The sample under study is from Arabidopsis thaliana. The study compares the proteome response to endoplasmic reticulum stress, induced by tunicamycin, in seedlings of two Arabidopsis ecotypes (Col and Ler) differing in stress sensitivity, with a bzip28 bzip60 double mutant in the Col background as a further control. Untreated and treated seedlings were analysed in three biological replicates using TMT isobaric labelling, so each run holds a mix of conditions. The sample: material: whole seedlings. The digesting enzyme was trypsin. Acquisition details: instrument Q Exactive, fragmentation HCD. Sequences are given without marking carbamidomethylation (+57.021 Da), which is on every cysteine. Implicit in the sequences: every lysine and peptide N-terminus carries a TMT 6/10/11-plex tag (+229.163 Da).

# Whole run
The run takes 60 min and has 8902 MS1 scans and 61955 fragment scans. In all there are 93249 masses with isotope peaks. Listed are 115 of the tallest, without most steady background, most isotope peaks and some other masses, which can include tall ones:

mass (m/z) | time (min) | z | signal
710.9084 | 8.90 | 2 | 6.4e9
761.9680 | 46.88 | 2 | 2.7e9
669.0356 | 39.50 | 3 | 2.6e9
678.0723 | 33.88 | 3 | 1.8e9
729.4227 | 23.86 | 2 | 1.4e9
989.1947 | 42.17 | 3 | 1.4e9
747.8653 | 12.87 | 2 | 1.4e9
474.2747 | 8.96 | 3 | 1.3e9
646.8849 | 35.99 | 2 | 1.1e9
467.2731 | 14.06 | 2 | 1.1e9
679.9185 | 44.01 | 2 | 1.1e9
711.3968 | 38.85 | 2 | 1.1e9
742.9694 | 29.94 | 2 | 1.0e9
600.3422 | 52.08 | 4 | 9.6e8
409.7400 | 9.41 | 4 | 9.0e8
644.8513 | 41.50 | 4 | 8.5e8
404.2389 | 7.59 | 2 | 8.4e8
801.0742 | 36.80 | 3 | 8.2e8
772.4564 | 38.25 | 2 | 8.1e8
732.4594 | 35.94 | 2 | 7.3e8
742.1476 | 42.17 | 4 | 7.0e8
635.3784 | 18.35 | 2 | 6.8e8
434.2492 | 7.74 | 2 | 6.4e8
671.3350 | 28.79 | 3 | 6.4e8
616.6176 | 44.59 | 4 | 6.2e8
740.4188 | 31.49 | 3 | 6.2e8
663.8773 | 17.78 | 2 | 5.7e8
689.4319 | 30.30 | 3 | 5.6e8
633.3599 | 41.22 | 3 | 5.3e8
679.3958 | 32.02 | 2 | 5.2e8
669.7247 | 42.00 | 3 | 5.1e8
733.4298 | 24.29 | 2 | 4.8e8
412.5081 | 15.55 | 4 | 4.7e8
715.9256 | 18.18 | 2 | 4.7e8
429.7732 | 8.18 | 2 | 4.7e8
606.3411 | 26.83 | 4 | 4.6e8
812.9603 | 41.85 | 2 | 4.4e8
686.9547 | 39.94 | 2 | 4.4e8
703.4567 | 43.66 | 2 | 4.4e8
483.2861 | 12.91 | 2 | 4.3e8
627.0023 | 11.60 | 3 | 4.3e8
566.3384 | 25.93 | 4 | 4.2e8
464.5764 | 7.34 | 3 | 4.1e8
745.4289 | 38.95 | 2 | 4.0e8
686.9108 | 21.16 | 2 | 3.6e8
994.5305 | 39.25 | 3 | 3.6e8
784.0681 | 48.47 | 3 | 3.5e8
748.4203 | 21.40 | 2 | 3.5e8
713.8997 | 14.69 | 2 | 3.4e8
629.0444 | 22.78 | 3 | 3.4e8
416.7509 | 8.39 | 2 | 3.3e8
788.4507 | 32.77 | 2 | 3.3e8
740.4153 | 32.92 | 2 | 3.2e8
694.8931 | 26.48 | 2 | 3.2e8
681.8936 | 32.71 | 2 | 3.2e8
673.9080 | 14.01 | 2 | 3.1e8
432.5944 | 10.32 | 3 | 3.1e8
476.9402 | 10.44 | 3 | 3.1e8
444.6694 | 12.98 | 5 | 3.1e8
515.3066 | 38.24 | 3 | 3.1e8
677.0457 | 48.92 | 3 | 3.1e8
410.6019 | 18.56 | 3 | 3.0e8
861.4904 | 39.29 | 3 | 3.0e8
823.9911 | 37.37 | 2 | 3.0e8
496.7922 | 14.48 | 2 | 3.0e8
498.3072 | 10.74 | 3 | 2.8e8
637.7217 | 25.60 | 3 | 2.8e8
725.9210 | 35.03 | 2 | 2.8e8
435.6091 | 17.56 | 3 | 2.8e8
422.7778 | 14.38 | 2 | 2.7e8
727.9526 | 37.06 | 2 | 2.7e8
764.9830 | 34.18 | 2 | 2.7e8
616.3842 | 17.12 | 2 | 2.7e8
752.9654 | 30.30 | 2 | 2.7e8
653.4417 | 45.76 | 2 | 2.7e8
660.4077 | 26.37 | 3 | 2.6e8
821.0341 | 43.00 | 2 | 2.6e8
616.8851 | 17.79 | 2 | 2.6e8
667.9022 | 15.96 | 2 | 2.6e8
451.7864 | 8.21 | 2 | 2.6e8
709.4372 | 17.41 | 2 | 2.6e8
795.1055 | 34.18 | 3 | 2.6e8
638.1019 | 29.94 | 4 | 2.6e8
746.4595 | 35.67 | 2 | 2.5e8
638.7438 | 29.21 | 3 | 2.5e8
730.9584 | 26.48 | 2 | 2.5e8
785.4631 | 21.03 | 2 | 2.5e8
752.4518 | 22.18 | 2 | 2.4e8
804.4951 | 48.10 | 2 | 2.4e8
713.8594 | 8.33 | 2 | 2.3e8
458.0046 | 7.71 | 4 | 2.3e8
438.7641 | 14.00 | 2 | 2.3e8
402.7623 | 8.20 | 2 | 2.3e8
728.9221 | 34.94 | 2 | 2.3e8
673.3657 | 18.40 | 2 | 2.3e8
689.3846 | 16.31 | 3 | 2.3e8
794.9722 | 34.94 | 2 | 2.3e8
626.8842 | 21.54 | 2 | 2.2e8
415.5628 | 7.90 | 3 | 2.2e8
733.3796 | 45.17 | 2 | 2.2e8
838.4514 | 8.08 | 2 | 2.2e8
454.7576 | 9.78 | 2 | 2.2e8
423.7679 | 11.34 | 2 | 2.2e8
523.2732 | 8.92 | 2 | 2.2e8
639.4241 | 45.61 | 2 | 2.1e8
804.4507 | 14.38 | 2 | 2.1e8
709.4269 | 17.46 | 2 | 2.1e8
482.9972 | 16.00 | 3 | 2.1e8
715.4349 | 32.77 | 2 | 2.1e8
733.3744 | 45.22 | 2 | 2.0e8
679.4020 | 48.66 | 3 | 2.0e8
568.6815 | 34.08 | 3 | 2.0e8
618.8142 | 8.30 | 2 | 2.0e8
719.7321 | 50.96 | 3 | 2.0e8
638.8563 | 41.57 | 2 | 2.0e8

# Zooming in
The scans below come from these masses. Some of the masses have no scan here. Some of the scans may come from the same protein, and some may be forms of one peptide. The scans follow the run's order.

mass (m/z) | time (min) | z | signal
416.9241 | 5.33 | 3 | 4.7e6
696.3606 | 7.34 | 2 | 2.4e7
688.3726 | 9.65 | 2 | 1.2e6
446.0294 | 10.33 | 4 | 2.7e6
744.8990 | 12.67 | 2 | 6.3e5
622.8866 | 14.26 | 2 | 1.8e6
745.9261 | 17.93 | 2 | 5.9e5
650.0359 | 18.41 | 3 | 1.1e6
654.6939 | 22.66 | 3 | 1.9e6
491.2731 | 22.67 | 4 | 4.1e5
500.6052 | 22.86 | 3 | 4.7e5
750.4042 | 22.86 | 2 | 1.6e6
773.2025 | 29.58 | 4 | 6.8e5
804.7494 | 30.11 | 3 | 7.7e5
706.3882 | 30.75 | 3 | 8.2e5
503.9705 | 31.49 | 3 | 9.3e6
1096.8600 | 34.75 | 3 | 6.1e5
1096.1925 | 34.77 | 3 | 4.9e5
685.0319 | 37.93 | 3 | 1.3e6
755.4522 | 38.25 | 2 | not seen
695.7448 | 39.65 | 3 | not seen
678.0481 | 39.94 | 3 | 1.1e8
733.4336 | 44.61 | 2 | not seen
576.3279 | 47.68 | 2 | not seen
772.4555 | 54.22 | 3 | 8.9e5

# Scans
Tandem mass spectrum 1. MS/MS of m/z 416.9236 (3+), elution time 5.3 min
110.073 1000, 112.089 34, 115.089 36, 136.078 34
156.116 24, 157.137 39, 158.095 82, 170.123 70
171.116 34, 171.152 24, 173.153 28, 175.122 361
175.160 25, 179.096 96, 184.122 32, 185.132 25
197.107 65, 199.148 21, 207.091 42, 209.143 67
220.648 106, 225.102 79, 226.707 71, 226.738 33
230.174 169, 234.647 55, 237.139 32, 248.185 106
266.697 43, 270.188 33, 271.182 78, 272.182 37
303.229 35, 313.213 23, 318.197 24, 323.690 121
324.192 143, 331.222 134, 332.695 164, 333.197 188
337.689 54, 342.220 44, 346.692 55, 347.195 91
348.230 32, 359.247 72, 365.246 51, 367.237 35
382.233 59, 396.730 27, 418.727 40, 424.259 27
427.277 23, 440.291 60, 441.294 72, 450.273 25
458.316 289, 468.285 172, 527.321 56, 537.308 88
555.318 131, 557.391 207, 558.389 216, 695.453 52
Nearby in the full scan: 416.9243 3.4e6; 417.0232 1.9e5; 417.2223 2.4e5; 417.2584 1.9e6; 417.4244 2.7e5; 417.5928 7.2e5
ID: THSHVVALR
Reliability: 99%
Source protein: GMP synthase [glutamine-hydrolyzing] (AXX17_At1g57100, A0A178W8M8)
Marked peaks: {"110.073": "immonium H", "112.089": "immonium R-17", "157.137": "internal AL-28", "158.095": "y1-17", "171.116": "internal VA", "171.152": "internal VV-28", "175.122": "y1", "185.132": "internal AL", "197.107": "internal HS-28", "199.148": "internal VV", "207.091": "internal HS-18", "209.143": "internal HV-28", "225.102": "internal HS", "230.174": "intact tag", "234.647": "b2^2", "237.139": "internal HV", "270.188": "internal VVA", "271.182": "y2-17", "303.229": "a1", "331.222": "b1", "337.689": "b4-18^2", "342.220": "y3-17", "346.692": "b4^2", "359.247": "y3", "382.233": "y7-18^2", "440.291": "a2", "441.294": "y4-17", "450.273": "b2-18", "458.316": "y4", "468.285": "b2", "527.321": "a3", "537.308": "b3-18", "555.318": "b3", "557.391": "y5"}

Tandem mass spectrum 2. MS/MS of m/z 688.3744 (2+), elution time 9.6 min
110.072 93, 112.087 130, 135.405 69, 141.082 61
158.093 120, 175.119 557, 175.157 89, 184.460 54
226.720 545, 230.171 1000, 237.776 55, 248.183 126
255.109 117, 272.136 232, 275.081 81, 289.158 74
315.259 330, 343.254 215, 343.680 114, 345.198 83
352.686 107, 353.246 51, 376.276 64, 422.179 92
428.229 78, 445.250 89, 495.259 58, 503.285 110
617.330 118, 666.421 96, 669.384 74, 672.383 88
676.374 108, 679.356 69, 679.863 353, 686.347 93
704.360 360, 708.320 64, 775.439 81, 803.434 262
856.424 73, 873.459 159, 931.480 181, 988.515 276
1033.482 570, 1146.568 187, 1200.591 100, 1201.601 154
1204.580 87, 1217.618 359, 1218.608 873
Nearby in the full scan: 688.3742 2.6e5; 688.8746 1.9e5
ID: ICNSVQGVNR
Reliability: 99%
Source protein: GMP synthase [glutamine-hydrolyzing] (AXX17_At1g57100, A0A178W8M8)
Marked peaks: {"112.087": "immonium R-17", "158.093": "y1-17", "175.119": "y1", "230.171": "intact tag", "272.136": "y2-17", "275.081": "internal CN", "289.158": "y2", "315.259": "a1", "343.254": "b1", "428.229": "y4-17", "445.250": "y4", "503.285": "b2", "617.330": "b3", "672.383": "y6", "676.374": "a4", "679.356": "precursor-18^2", "679.863": "precursor-17^2", "686.347": "b4-18", "704.360": "b4", "775.439": "a5", "803.434": "b5", "856.424": "y8-17", "873.459": "y8", "931.480": "b6", "988.515": "b7", "1033.482": "y9", "1201.601": "b9"}

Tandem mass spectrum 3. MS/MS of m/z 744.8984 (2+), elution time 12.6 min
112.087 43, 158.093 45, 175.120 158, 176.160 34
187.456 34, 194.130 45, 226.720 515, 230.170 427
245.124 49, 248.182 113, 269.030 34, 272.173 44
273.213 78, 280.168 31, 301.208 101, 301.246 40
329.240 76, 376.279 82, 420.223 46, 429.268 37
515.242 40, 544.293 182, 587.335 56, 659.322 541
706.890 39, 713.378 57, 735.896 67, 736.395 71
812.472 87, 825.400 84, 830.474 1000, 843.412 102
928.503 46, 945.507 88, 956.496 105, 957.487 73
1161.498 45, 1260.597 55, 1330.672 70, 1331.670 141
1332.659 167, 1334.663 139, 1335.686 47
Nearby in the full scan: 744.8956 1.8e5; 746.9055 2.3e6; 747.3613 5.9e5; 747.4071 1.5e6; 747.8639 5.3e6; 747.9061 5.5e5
ID: AQDDPSLISASR
Reliability: 90%
Source protein: Uridine kinase (AT9943_LOCUS4020, A0A7G2DY67)
Marked peaks: {"112.087": "immonium R-17", "158.093": "y1-17", "175.120": "y1", "230.170": "intact tag", "245.124": "y2-17", "273.213": "a1", "301.208": "b1", "420.223": "y4", "429.268": "b2", "544.293": "b3", "659.322": "b4", "735.896": "precursor-18^2", "736.395": "precursor-17^2", "812.472": "y8-18", "825.400": "b6-18", "830.474": "y8", "843.412": "b6", "928.503": "a7", "945.507": "y9", "956.496": "b7", "957.487": "b7+i"}

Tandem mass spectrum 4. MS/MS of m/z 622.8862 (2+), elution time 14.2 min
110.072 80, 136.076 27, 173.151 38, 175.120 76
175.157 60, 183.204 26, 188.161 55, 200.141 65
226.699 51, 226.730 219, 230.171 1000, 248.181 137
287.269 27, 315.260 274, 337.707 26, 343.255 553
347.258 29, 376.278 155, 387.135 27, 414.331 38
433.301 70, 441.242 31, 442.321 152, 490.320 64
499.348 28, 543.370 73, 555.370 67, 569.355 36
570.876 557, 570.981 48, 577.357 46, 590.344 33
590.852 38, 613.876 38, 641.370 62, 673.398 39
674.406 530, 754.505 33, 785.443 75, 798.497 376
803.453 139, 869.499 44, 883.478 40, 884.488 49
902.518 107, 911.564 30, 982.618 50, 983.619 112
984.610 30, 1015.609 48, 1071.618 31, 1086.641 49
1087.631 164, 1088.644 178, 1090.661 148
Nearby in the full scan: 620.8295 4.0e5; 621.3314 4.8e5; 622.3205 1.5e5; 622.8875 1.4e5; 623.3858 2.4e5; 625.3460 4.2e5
ID: LVEPSGGK
Reliability: 90%
Source protein: ABC transporter C family member 4 (ABCC4, Q7DM58) (or a close relative)
Marked peaks: {"230.171": "intact tag", "315.260": "a1", "337.707": "y5^2", "343.255": "b1", "376.278": "y1", "414.331": "a2", "433.301": "y2", "442.321": "b2", "490.320": "y3", "543.370": "a3", "577.357": "y4", "613.876": "precursor-18^2", "674.406": "y5", "785.443": "y6-18", "803.453": "y6", "869.499": "b7", "902.518": "y7"}

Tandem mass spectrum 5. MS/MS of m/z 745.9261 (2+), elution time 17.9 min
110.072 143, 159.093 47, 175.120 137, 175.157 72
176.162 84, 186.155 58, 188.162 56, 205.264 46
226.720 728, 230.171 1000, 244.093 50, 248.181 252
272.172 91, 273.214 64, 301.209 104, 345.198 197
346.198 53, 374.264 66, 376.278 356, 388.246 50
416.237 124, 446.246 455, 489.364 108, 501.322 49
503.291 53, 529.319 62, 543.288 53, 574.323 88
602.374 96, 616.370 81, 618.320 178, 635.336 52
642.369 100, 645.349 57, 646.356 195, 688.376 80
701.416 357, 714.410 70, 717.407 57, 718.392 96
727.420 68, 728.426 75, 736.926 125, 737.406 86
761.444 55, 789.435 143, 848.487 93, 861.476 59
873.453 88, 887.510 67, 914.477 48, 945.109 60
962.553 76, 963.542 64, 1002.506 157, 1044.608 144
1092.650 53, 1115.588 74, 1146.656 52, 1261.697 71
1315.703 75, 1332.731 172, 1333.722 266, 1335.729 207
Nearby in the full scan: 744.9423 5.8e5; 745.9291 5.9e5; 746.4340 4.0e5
ID: DALTNEELK
Reliability: 90%
Source protein: Probable peroxygenase 4 (PXG4, Q9CAB7)
Marked peaks: {"230.171": "intact tag", "345.198": "b1", "346.198": "b1+i", "376.278": "y1", "388.246": "a2", "416.237": "b2", "489.364": "y2", "501.322": "a3", "529.319": "b3", "736.926": "precursor-18^2", "737.406": "precursor-17^2", "861.476": "y5", "873.453": "b6", "962.553": "y6", "963.542": "y6+i", "1002.506": "b7", "1115.588": "b8", "1146.656": "y8"}

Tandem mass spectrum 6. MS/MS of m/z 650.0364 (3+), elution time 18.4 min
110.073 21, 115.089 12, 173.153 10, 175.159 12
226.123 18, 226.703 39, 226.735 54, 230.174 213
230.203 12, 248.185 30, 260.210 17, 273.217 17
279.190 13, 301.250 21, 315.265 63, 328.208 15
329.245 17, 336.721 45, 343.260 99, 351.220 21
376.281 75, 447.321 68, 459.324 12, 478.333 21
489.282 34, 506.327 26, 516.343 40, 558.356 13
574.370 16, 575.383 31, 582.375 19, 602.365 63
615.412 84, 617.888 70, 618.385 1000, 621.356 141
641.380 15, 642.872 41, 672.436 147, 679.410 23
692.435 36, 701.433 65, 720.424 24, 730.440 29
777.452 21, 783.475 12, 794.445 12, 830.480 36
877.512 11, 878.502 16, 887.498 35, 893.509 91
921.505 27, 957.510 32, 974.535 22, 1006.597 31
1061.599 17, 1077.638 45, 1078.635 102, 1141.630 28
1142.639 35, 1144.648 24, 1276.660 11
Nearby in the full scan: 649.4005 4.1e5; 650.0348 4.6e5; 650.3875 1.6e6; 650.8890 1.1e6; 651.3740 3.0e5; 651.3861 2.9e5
ID: VCLVEGSSSQPQAK
Reliability: 99%
Source protein: hypothetical protein (AN1_LOCUS24776, A0A654G8F3)
Marked peaks: {"230.174": "intact tag", "301.250": "a1", "328.208": "y4-17^2", "329.245": "b1", "336.721": "y4^2", "376.281": "y1", "447.321": "y2", "489.282": "b2", "558.356": "y3-17", "574.370": "a3", "575.383": "y3", "602.365": "b3", "672.436": "y4", "701.433": "b4", "783.475": "y5-17", "830.480": "b5", "887.498": "b6", "974.535": "b7", "1061.599": "y8", "1276.660": "b10"}

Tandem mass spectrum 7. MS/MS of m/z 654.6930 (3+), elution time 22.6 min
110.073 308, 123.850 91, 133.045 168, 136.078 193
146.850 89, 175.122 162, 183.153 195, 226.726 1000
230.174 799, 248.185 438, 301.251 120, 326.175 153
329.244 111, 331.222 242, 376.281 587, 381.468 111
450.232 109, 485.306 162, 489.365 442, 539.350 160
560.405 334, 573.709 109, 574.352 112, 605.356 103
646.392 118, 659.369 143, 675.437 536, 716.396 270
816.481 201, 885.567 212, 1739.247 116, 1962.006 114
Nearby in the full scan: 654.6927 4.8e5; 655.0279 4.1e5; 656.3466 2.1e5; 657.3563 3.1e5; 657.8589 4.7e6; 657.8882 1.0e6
ID: TPGSSGNSCPIDALK
Reliability: 99%
Source protein: pEARLI1-like lipid transfer protein 1 (AZI1, Q9SU35)
Marked peaks: {"133.045": "immonium C(cam)", "230.174": "intact tag", "326.175": "internal PID", "331.222": "b1", "376.281": "y1", "485.306": "b3", "489.365": "y2", "560.405": "y3", "659.369": "b5", "675.437": "y4", "716.396": "b6", "885.567": "y6"}

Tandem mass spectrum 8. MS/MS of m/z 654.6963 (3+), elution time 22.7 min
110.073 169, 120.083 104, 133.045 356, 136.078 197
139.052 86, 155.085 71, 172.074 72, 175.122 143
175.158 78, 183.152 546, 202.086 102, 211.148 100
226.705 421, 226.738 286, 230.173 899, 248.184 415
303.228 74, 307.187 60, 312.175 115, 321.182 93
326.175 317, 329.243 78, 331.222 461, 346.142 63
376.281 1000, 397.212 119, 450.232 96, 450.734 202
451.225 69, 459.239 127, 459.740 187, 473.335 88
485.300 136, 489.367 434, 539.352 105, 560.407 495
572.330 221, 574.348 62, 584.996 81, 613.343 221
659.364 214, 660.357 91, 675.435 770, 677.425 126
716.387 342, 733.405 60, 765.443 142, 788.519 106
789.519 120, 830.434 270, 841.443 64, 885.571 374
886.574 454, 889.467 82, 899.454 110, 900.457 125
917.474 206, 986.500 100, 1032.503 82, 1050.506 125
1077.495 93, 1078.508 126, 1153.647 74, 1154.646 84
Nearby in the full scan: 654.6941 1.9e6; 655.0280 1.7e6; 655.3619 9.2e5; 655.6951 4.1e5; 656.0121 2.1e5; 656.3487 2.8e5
Same precursor as scan 7 and at about the same time. The peaks in common include that scan's b3, b5, b6, y1, y2, y3, y4 and y6.
ID: TPGSSGNSCPIDALK
Reliability: 99%
Source protein: pEARLI1-like lipid transfer protein 1 (AZI1, Q9SU35)
Marked peaks: {"133.045": "immonium C(cam)", "155.085": "internal PG", "172.074": "internal GN", "183.152": "internal PI-28", "202.086": "internal NS", "211.148": "internal PI", "230.173": "intact tag", "303.228": "a1", "326.175": "internal PID", "331.222": "b1", "346.142": "internal SSGN", "376.281": "y1", "397.212": "internal PIDA", "485.300": "b3", "489.367": "y2", "560.407": "y3", "572.330": "b4", "659.364": "b5", "660.357": "b5+i", "675.435": "y4", "716.387": "b6", "788.519": "y5", "830.434": "b7", "885.571": "y6", "889.467": "a8", "899.454": "b8-18", "900.457": "b8-18+i", "917.474": "b8", "1077.495": "b9"}

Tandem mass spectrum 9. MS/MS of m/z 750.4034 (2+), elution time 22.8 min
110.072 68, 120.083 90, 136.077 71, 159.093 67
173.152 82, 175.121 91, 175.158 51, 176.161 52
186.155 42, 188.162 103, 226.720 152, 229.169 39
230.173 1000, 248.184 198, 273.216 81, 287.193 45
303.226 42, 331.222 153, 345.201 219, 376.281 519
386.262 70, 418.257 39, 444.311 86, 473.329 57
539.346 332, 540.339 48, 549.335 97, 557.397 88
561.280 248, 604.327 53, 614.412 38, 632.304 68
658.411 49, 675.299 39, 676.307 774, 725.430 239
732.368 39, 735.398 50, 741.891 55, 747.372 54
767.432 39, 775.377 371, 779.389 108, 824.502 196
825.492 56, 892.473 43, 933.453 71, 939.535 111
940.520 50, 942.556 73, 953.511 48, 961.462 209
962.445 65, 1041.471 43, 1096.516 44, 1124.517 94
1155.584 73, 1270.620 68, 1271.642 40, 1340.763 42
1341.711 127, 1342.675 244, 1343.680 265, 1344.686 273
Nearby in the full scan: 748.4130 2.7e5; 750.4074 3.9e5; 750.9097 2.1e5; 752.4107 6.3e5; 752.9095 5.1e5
ID: DTDDVWYK
Reliability: 99%
Source protein: Probable methyltransferase PMT2 (At1g26850, B9DFI7) (or a close relative)
Marked peaks: {"136.077": "immonium Y", "159.093": "immonium W", "230.173": "intact tag", "345.201": "b1", "376.281": "y1", "418.257": "a2", "539.346": "y2", "561.280": "b3", "676.307": "b4", "725.430": "y3", "741.891": "precursor-17^2", "747.372": "a5", "775.377": "b5", "824.502": "y4", "825.492": "y4+i", "933.453": "a6", "939.535": "y5", "961.462": "b6", "1096.516": "a7", "1124.517": "b7"}

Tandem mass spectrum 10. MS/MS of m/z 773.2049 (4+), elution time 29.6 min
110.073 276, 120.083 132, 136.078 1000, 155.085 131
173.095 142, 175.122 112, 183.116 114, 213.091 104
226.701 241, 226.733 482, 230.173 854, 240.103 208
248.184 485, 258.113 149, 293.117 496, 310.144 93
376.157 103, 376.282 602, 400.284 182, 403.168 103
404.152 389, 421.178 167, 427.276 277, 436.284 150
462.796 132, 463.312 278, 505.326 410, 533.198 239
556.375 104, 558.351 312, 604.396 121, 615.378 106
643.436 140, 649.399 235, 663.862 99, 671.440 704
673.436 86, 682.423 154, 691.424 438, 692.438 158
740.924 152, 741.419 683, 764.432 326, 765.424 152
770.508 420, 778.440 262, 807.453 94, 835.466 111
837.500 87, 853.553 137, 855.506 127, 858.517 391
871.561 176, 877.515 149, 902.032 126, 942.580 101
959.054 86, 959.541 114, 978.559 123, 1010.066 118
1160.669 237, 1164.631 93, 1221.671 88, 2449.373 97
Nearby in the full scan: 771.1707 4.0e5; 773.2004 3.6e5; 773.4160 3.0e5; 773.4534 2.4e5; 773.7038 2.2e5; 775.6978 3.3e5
ID: GITGLVTAETNSPTKPSDAVSVEK as its M+1 isotope
Reliability: 90%
Other possibilities: GITGLVTAETN(+0.98)SPTKPSDAVSVEK (confidence 10%)
Source protein: ABC transporter C family member 4 (ABCC4, Q7DM58)
Marked peaks for the first candidate: {"230.173": "intact tag", "376.282": "y1", "400.284": "b2", "505.326": "y2", "556.375": "internal PTK", "558.351": "b4", "604.396": "y3", "643.436": "a5", "671.440": "b5", "691.424": "y4", "692.438": "y4+i", "770.508": "b6", "853.553": "b7-18", "858.517": "y12^2", "871.561": "b7", "902.032": "y13^2", "959.054": "y14^2", "959.541": "y7-17", "1160.669": "y9"}

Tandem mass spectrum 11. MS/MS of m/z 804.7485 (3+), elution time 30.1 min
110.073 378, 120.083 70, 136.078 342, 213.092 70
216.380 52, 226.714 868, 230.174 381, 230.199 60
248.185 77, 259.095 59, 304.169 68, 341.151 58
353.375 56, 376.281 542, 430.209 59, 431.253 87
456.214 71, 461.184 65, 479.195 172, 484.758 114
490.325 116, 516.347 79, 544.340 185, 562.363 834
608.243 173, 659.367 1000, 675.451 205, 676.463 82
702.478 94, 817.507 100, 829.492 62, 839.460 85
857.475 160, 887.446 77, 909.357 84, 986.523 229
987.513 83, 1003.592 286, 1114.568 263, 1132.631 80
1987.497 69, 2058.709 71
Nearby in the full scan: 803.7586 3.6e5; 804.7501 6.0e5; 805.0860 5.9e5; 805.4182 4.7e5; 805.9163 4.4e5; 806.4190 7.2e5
ID: SNIDPTEQYSDEEIWK
Reliability: 99%
Source protein: ABC transporter C family member 4 (ABCC4, Q7DM58)
Marked peaks: {"136.078": "immonium Y", "213.092": "internal DP", "230.174": "intact tag", "259.095": "internal EE", "376.281": "y1", "431.253": "b2", "456.214": "internal PTEQ", "516.347": "a3", "544.340": "b3", "562.363": "y2", "659.367": "b4", "675.451": "y3", "676.463": "y3+i", "839.460": "b6-18", "857.475": "b6", "986.523": "b7", "987.513": "b7+i", "1114.568": "b8"}

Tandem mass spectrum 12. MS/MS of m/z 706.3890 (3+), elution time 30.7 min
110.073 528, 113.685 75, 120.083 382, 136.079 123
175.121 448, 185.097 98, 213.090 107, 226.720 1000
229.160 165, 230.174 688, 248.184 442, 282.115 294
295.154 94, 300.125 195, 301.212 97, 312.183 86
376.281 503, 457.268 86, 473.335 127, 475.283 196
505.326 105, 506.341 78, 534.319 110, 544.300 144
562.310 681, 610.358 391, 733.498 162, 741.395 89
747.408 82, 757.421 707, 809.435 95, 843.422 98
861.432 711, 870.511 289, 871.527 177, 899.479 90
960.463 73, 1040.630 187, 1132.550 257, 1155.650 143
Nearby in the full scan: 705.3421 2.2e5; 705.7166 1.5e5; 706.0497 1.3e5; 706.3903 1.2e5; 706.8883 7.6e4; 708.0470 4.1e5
ID: ASSSPSDVDGLIFGQIHR as its M+2 isotope
Reliability: 99%
Source protein: Uncharacterized protein F17O14.25 (F17O14.25, Q9C9Y2)
Marked peaks: {"110.073": "immonium H", "120.083": "immonium F", "175.121": "y1", "185.097": "internal SP", "230.174": "intact tag", "282.115": "internal PSD-18", "295.154": "y2-17", "300.125": "internal PSD", "301.212": "b1", "312.183": "y2", "457.268": "b3-18", "475.283": "b3", "534.319": "a4", "544.300": "b4-18", "562.310": "b4", "610.358": "y5", "757.421": "y6", "843.422": "b7-18", "861.432": "b7", "870.511": "y7", "871.527": "y7+i", "1040.630": "y9", "1132.550": "b10", "1155.650": "y10"}

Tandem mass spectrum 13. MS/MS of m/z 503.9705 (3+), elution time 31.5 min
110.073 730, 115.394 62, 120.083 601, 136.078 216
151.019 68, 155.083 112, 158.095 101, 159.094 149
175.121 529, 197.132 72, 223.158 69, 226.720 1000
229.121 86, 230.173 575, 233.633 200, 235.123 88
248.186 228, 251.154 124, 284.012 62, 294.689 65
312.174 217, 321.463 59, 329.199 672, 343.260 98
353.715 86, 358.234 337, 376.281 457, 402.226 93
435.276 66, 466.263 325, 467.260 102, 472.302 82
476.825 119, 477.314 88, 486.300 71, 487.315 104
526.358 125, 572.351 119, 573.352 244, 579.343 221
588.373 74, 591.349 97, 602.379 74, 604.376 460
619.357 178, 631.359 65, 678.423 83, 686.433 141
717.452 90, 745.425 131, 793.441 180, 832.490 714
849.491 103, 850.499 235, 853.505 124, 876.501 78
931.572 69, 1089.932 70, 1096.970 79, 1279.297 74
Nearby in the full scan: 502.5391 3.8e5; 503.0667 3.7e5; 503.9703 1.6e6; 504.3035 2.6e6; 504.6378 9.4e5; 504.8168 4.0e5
ID: QFVIDVLHPGR
Reliability: 99%
Source protein: Small ribosomal subunit protein eS24z (RPS24A, Q9SS17) (or a close relative)
Marked peaks: {"110.073": "immonium H", "120.083": "immonium F", "155.083": "internal PG", "158.095": "y1-17", "175.121": "y1", "223.158": "internal LH-28", "229.121": "internal ID", "230.173": "intact tag", "233.633": "y4^2", "235.123": "internal HP", "251.154": "internal LH", "312.174": "y3-17", "329.199": "y3", "358.234": "b1", "466.263": "y4", "467.260": "y4+i", "477.314": "a2", "579.343": "y5", "591.349": "b8^2", "604.376": "b3", "631.359": "b9-17^2", "678.423": "y6", "717.452": "b4", "793.441": "y7", "832.490": "b5", "931.572": "b6"}

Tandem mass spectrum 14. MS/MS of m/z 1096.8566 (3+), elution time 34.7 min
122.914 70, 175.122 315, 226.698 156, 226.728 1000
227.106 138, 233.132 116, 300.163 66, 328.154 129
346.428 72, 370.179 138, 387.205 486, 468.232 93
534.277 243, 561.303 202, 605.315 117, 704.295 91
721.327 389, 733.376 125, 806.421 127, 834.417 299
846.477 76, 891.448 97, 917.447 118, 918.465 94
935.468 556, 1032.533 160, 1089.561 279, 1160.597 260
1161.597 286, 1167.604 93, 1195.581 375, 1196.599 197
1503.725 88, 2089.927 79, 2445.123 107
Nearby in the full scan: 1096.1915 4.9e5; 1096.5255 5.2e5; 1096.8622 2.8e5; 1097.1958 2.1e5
ID: MEACITPYPETSSSDEVAGGELQAFPDR as its M+2 isotope
Reliability: 99%
Source protein: Probable methyltransferase PMT2 (At1g26850, B9DFI7)
Marked peaks: {"175.122": "y1", "227.106": "internal PE", "300.163": "internal EVA", "328.154": "internal PET", "370.179": "y3-17", "387.205": "y3", "534.277": "y4", "561.303": "b3", "605.315": "y5", "721.327": "b4", "733.376": "y6", "806.421": "a5", "834.417": "b5", "846.477": "y7", "917.447": "b6-18", "918.465": "b6-18+i", "935.468": "b6", "1032.533": "b7", "1089.561": "y10", "1160.597": "y11", "1161.597": "y11+i", "1167.604": "a8", "1195.581": "b8", "1196.599": "b8+i", "1503.725": "y14"}

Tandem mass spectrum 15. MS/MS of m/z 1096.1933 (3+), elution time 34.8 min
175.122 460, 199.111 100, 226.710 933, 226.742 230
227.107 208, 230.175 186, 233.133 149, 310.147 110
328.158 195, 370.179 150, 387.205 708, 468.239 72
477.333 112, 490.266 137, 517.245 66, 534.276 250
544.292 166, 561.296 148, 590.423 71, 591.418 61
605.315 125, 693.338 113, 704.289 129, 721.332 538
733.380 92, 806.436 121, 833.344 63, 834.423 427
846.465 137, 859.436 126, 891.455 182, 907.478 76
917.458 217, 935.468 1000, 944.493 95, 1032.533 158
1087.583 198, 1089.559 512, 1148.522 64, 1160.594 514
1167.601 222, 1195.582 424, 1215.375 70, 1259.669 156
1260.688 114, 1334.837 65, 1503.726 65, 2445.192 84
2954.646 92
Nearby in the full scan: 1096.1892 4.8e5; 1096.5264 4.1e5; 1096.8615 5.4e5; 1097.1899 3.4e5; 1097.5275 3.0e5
ID: MEACITPYPETSSSDEVAGGELQAFPDR
Reliability: 99%
Source protein: Probable methyltransferase PMT2 (At1g26850, B9DFI7)
Marked peaks: {"175.122": "y1", "199.111": "internal TP", "227.107": "internal PE", "230.175": "intact tag", "310.147": "internal PET-18", "328.158": "internal PET", "370.179": "y3-17", "387.205": "y3", "490.266": "b2", "517.245": "y4-17", "534.276": "y4", "561.296": "b3", "605.315": "y5", "693.338": "a4", "721.332": "b4", "733.380": "y6", "806.436": "a5", "834.423": "b5", "846.465": "y7", "907.478": "a6", "917.458": "b6-18", "935.468": "b6", "1032.533": "b7", "1089.559": "y10", "1160.594": "y11", "1167.601": "a8", "1195.582": "b8", "1259.669": "y12", "1260.688": "y12+i", "1503.726": "y14"}

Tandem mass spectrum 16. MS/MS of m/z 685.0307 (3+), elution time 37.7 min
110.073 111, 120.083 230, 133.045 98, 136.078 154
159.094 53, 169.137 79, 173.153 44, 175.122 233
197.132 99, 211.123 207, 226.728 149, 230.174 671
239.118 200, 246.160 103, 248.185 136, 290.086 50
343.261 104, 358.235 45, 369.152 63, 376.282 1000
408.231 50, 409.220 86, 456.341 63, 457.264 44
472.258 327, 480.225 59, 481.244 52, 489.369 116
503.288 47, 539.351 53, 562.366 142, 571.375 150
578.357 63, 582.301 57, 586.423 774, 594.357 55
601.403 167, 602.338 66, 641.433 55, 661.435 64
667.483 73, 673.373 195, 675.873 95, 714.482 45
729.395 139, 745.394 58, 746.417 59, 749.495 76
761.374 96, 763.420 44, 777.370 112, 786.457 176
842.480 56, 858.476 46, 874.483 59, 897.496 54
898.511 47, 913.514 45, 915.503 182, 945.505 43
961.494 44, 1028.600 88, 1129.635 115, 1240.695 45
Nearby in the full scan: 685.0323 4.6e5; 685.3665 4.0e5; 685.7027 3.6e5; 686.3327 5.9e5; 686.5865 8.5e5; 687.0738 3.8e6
ID: no peptide assigned

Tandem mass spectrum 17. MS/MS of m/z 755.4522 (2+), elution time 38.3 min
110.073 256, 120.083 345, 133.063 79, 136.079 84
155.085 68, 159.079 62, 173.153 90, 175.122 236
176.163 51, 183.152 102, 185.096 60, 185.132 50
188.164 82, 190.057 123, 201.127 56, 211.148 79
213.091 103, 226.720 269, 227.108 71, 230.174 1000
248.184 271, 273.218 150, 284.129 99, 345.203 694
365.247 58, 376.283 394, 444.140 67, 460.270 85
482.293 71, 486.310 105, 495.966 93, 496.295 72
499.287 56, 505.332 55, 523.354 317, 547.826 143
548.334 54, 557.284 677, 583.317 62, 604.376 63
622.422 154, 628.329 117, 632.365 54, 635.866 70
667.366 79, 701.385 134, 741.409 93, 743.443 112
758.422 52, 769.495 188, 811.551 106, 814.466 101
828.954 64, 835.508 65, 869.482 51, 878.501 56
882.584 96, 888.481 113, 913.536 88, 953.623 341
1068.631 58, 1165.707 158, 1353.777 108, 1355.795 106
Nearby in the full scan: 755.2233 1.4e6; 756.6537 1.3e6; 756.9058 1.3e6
ID: DPN(+0.98)AIFVFK
Reliability: 99%
Source protein: Small ribosomal subunit protein eS24z (RPS24A, Q9SS17)
Marked peaks: {"120.083": "immonium F", "230.174": "intact tag", "284.129": "internal PN(+0.98)A", "345.203": "b1", "376.283": "y1", "523.354": "y2", "557.284": "b3", "622.422": "y3", "628.329": "b4", "741.409": "b5", "769.495": "y4", "882.584": "y5", "888.481": "b6", "953.623": "y6", "1068.631": "y7", "1165.707": "y8"}

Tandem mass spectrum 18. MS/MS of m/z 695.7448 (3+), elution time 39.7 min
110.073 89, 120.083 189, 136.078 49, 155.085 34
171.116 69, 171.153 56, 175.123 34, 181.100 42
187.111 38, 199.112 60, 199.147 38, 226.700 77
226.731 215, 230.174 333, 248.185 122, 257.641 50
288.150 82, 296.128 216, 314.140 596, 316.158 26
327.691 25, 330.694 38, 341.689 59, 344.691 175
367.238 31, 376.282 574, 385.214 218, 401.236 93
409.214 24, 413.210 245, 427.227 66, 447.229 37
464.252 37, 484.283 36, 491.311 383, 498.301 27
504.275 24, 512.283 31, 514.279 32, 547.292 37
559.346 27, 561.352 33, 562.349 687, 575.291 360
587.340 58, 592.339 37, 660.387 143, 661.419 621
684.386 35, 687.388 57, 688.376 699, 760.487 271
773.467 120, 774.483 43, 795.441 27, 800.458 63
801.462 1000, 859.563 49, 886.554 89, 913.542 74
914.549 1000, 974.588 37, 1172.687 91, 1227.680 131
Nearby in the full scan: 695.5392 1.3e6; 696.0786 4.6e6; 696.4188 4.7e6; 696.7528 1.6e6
ID: not identified

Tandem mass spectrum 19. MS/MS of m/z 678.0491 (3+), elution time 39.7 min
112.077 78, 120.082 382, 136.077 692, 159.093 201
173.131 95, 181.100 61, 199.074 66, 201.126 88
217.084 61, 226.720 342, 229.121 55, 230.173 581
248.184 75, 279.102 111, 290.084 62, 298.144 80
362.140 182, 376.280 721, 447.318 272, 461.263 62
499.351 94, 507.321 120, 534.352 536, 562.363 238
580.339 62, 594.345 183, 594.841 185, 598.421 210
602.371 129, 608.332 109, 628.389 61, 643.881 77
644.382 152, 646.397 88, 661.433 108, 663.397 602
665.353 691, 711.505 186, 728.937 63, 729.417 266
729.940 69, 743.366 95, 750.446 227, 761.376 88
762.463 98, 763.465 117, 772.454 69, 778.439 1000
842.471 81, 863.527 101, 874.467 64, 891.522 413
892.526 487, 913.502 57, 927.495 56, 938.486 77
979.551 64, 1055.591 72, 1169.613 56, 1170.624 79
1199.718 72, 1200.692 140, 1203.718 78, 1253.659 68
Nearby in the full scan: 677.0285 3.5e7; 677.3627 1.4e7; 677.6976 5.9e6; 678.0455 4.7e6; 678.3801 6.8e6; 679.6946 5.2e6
ID: SSGFGLIYDTVESAK
Reliability: 99%
Source protein: Small ribosomal subunit protein eS24z (RPS24A, Q9SS17)
Marked peaks: {"120.082": "immonium F", "136.077": "immonium Y", "173.131": "internal TV-28", "199.074": "internal DT-18", "201.126": "internal TV", "217.084": "internal DT", "229.121": "internal VE", "230.173": "intact tag", "279.102": "internal YD", "376.280": "y1", "447.318": "y2", "461.263": "b3", "534.352": "y3", "580.339": "a4", "608.332": "b4", "663.397": "y4", "665.353": "b5", "750.446": "a6", "762.463": "y5", "778.439": "b6", "863.527": "a7", "891.522": "b7", "1169.613": "b9", "1170.624": "b9+i"}

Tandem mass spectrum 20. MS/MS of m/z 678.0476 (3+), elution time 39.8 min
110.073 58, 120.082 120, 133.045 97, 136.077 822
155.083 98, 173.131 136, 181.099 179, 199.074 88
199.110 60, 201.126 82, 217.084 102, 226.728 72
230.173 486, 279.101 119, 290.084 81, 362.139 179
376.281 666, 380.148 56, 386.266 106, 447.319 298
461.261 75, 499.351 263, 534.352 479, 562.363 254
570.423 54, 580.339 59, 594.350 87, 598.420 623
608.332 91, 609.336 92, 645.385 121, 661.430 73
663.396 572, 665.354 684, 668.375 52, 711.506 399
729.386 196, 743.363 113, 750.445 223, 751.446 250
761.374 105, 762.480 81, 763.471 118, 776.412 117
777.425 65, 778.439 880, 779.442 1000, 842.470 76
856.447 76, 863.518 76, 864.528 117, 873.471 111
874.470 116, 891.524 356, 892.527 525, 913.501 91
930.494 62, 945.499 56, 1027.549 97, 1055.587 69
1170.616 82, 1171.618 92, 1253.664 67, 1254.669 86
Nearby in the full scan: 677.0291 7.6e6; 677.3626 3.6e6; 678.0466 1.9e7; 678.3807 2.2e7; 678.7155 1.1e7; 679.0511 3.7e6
The same precursor as scan 19 and at about the same time. The peaks in common include that scan's b4, b5, b6, b7, y1, y2, y3 and y4.
ID: SSGFGLIYDTVESAK
Reliability: 99%
Source protein: Small ribosomal subunit protein eS24z (RPS24A, Q9SS17)
Marked peaks: {"120.082": "immonium F", "136.077": "immonium Y", "173.131": "internal TV-28", "199.074": "internal DT-18", "201.126": "internal TV", "217.084": "internal DT", "230.173": "intact tag", "279.101": "internal YD", "362.139": "internal YDT-18", "376.281": "y1", "380.148": "internal YDT", "447.319": "y2", "461.261": "b3", "534.352": "y3", "580.339": "a4", "608.332": "b4", "645.385": "y4-18", "663.396": "y4", "665.354": "b5", "750.445": "a6", "778.439": "b6", "863.518": "y6", "891.524": "b7"}

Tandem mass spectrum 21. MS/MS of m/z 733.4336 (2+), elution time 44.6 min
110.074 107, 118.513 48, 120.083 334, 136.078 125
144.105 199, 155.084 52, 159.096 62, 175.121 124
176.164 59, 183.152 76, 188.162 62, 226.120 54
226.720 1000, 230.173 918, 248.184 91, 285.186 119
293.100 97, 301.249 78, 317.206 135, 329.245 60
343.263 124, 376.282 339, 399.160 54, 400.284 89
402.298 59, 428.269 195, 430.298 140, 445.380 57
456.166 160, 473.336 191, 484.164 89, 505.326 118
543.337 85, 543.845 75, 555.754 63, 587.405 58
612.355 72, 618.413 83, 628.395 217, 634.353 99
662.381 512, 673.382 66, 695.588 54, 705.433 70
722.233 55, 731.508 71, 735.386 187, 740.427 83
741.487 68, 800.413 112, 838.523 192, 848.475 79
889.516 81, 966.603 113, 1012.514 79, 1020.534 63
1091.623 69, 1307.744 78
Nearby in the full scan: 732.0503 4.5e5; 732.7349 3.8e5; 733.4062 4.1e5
ID: unidentified

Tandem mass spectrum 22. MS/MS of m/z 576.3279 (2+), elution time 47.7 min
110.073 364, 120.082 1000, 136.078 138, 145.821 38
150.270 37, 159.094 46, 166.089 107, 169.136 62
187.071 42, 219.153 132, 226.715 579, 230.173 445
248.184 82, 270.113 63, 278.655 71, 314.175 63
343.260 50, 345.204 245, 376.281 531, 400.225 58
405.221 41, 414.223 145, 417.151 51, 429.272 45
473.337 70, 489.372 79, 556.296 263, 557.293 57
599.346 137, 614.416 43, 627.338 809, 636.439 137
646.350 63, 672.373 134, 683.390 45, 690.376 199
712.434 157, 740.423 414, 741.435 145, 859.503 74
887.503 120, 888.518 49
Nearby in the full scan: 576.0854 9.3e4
ID: DPNAIFVF
Reliability: 99%
Source protein: Small ribosomal subunit protein eS24z (RPS24A, Q9SS17)
Marked peaks: {"120.082": "immonium F", "166.089": "y1", "230.173": "intact tag", "345.204": "b1", "556.296": "b3", "557.293": "b3+i", "599.346": "a4", "627.338": "b4", "712.434": "a5", "740.423": "b5", "741.435": "b5+i", "859.503": "a6", "887.503": "b6", "888.518": "b6+i"}

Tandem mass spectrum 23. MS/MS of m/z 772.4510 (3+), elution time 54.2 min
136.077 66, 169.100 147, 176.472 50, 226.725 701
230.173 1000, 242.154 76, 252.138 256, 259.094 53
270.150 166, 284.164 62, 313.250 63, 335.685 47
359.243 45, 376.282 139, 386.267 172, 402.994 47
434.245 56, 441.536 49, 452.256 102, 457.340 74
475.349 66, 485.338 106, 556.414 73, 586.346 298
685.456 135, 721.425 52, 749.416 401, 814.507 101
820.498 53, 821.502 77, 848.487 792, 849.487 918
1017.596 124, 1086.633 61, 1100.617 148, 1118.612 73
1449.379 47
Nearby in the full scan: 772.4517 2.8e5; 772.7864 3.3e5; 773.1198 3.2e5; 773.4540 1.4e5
ID: unknown

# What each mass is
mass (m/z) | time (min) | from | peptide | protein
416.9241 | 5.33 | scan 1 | THSHVVALR | GMP synthase [glutamine-hydrolyzing] (A0A178W8M8)
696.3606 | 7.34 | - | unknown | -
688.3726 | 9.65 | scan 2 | ICNSVQGVNR | GMP synthase [glutamine-hydrolyzing] (A0A178W8M8)
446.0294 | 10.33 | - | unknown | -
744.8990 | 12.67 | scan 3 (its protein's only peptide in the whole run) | AQDDPSLISASR | Uridine kinase (A0A7G2DY67) (rests on one peptide)
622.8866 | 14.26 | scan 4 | LVEPSGGK | ABCC4 (or a close relative)
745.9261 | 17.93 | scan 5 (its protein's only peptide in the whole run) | DALTNEELK | PXG4 (rests on one peptide)
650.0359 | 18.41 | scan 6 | VCLVEGSSSQPQAK | hypothetical protein (A0A654G8F3)
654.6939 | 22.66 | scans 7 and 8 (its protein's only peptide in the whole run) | TPGSSGNSCPIDALK | AZI1 (rests on one peptide)
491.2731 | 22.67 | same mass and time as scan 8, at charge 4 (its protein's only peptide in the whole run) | TPGSSGNSCPIDALK | AZI1 (rests on one peptide)
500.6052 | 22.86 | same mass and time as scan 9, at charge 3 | DTDDVWYK | At1g26850 (or a close relative)
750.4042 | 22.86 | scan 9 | DTDDVWYK | At1g26850 (or a close relative)
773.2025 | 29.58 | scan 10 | GITGLVTAETNSPTKPSDAVSVEK as its M+1 isotope | ABCC4
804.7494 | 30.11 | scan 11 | SNIDPTEQYSDEEIWK | ABCC4
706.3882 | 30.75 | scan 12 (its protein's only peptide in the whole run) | ASSSPSDVDGLIFGQIHR as its M+2 isotope | F17O14.25 (rests on one peptide)
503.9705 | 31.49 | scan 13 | QFVIDVLHPGR | RPS24A (or a close relative)
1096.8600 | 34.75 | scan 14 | MEACITPYPETSSSDEVAGGELQAFPDR as its M+2 isotope | At1g26850
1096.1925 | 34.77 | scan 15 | MEACITPYPETSSSDEVAGGELQAFPDR | At1g26850
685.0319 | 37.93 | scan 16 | unknown | -
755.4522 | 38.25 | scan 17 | DPN(+0.98)AIFVFK | RPS24A
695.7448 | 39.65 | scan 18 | unknown | -
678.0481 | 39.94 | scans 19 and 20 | SSGFGLIYDTVESAK | RPS24A
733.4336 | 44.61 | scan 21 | unknown | -
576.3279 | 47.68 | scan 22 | DPNAIFVF | RPS24A
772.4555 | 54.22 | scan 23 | unknown | -

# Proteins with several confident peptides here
- Scans 1 and 2: 2 peptides of GMP synthase [glutamine-hydrolyzing] (AXX17_At1g57100, A0A178W8M8). These scans cover residues 474-482 and 509-518 of its 534 residues.
- Scans 4, 10 and 11: 3 peptides of ABC transporter C family member 4 (ABCC4, Q7DM58). These scans cover residues 222-245, 1324-1331 and 1367-1382 of its 1516 residues. 1 of the peptides could also come from a close relative.
- Scans 9, 14 and 15: 2 peptides of Probable methyltransferase PMT2 (At1g26850, B9DFI7). These scans cover residues 381-388 and 390-417 of its 616 residues. 1 of the peptides could also come from a close relative.
- Scans 13, 17, 19, 20 and 22: 4 peptides of Small ribosomal subunit protein eS24z (RPS24A, Q9SS17). These scans cover residues 23-33, 53-61 and 71-85 of its 133 residues. 1 of the peptides could also come from a close relative.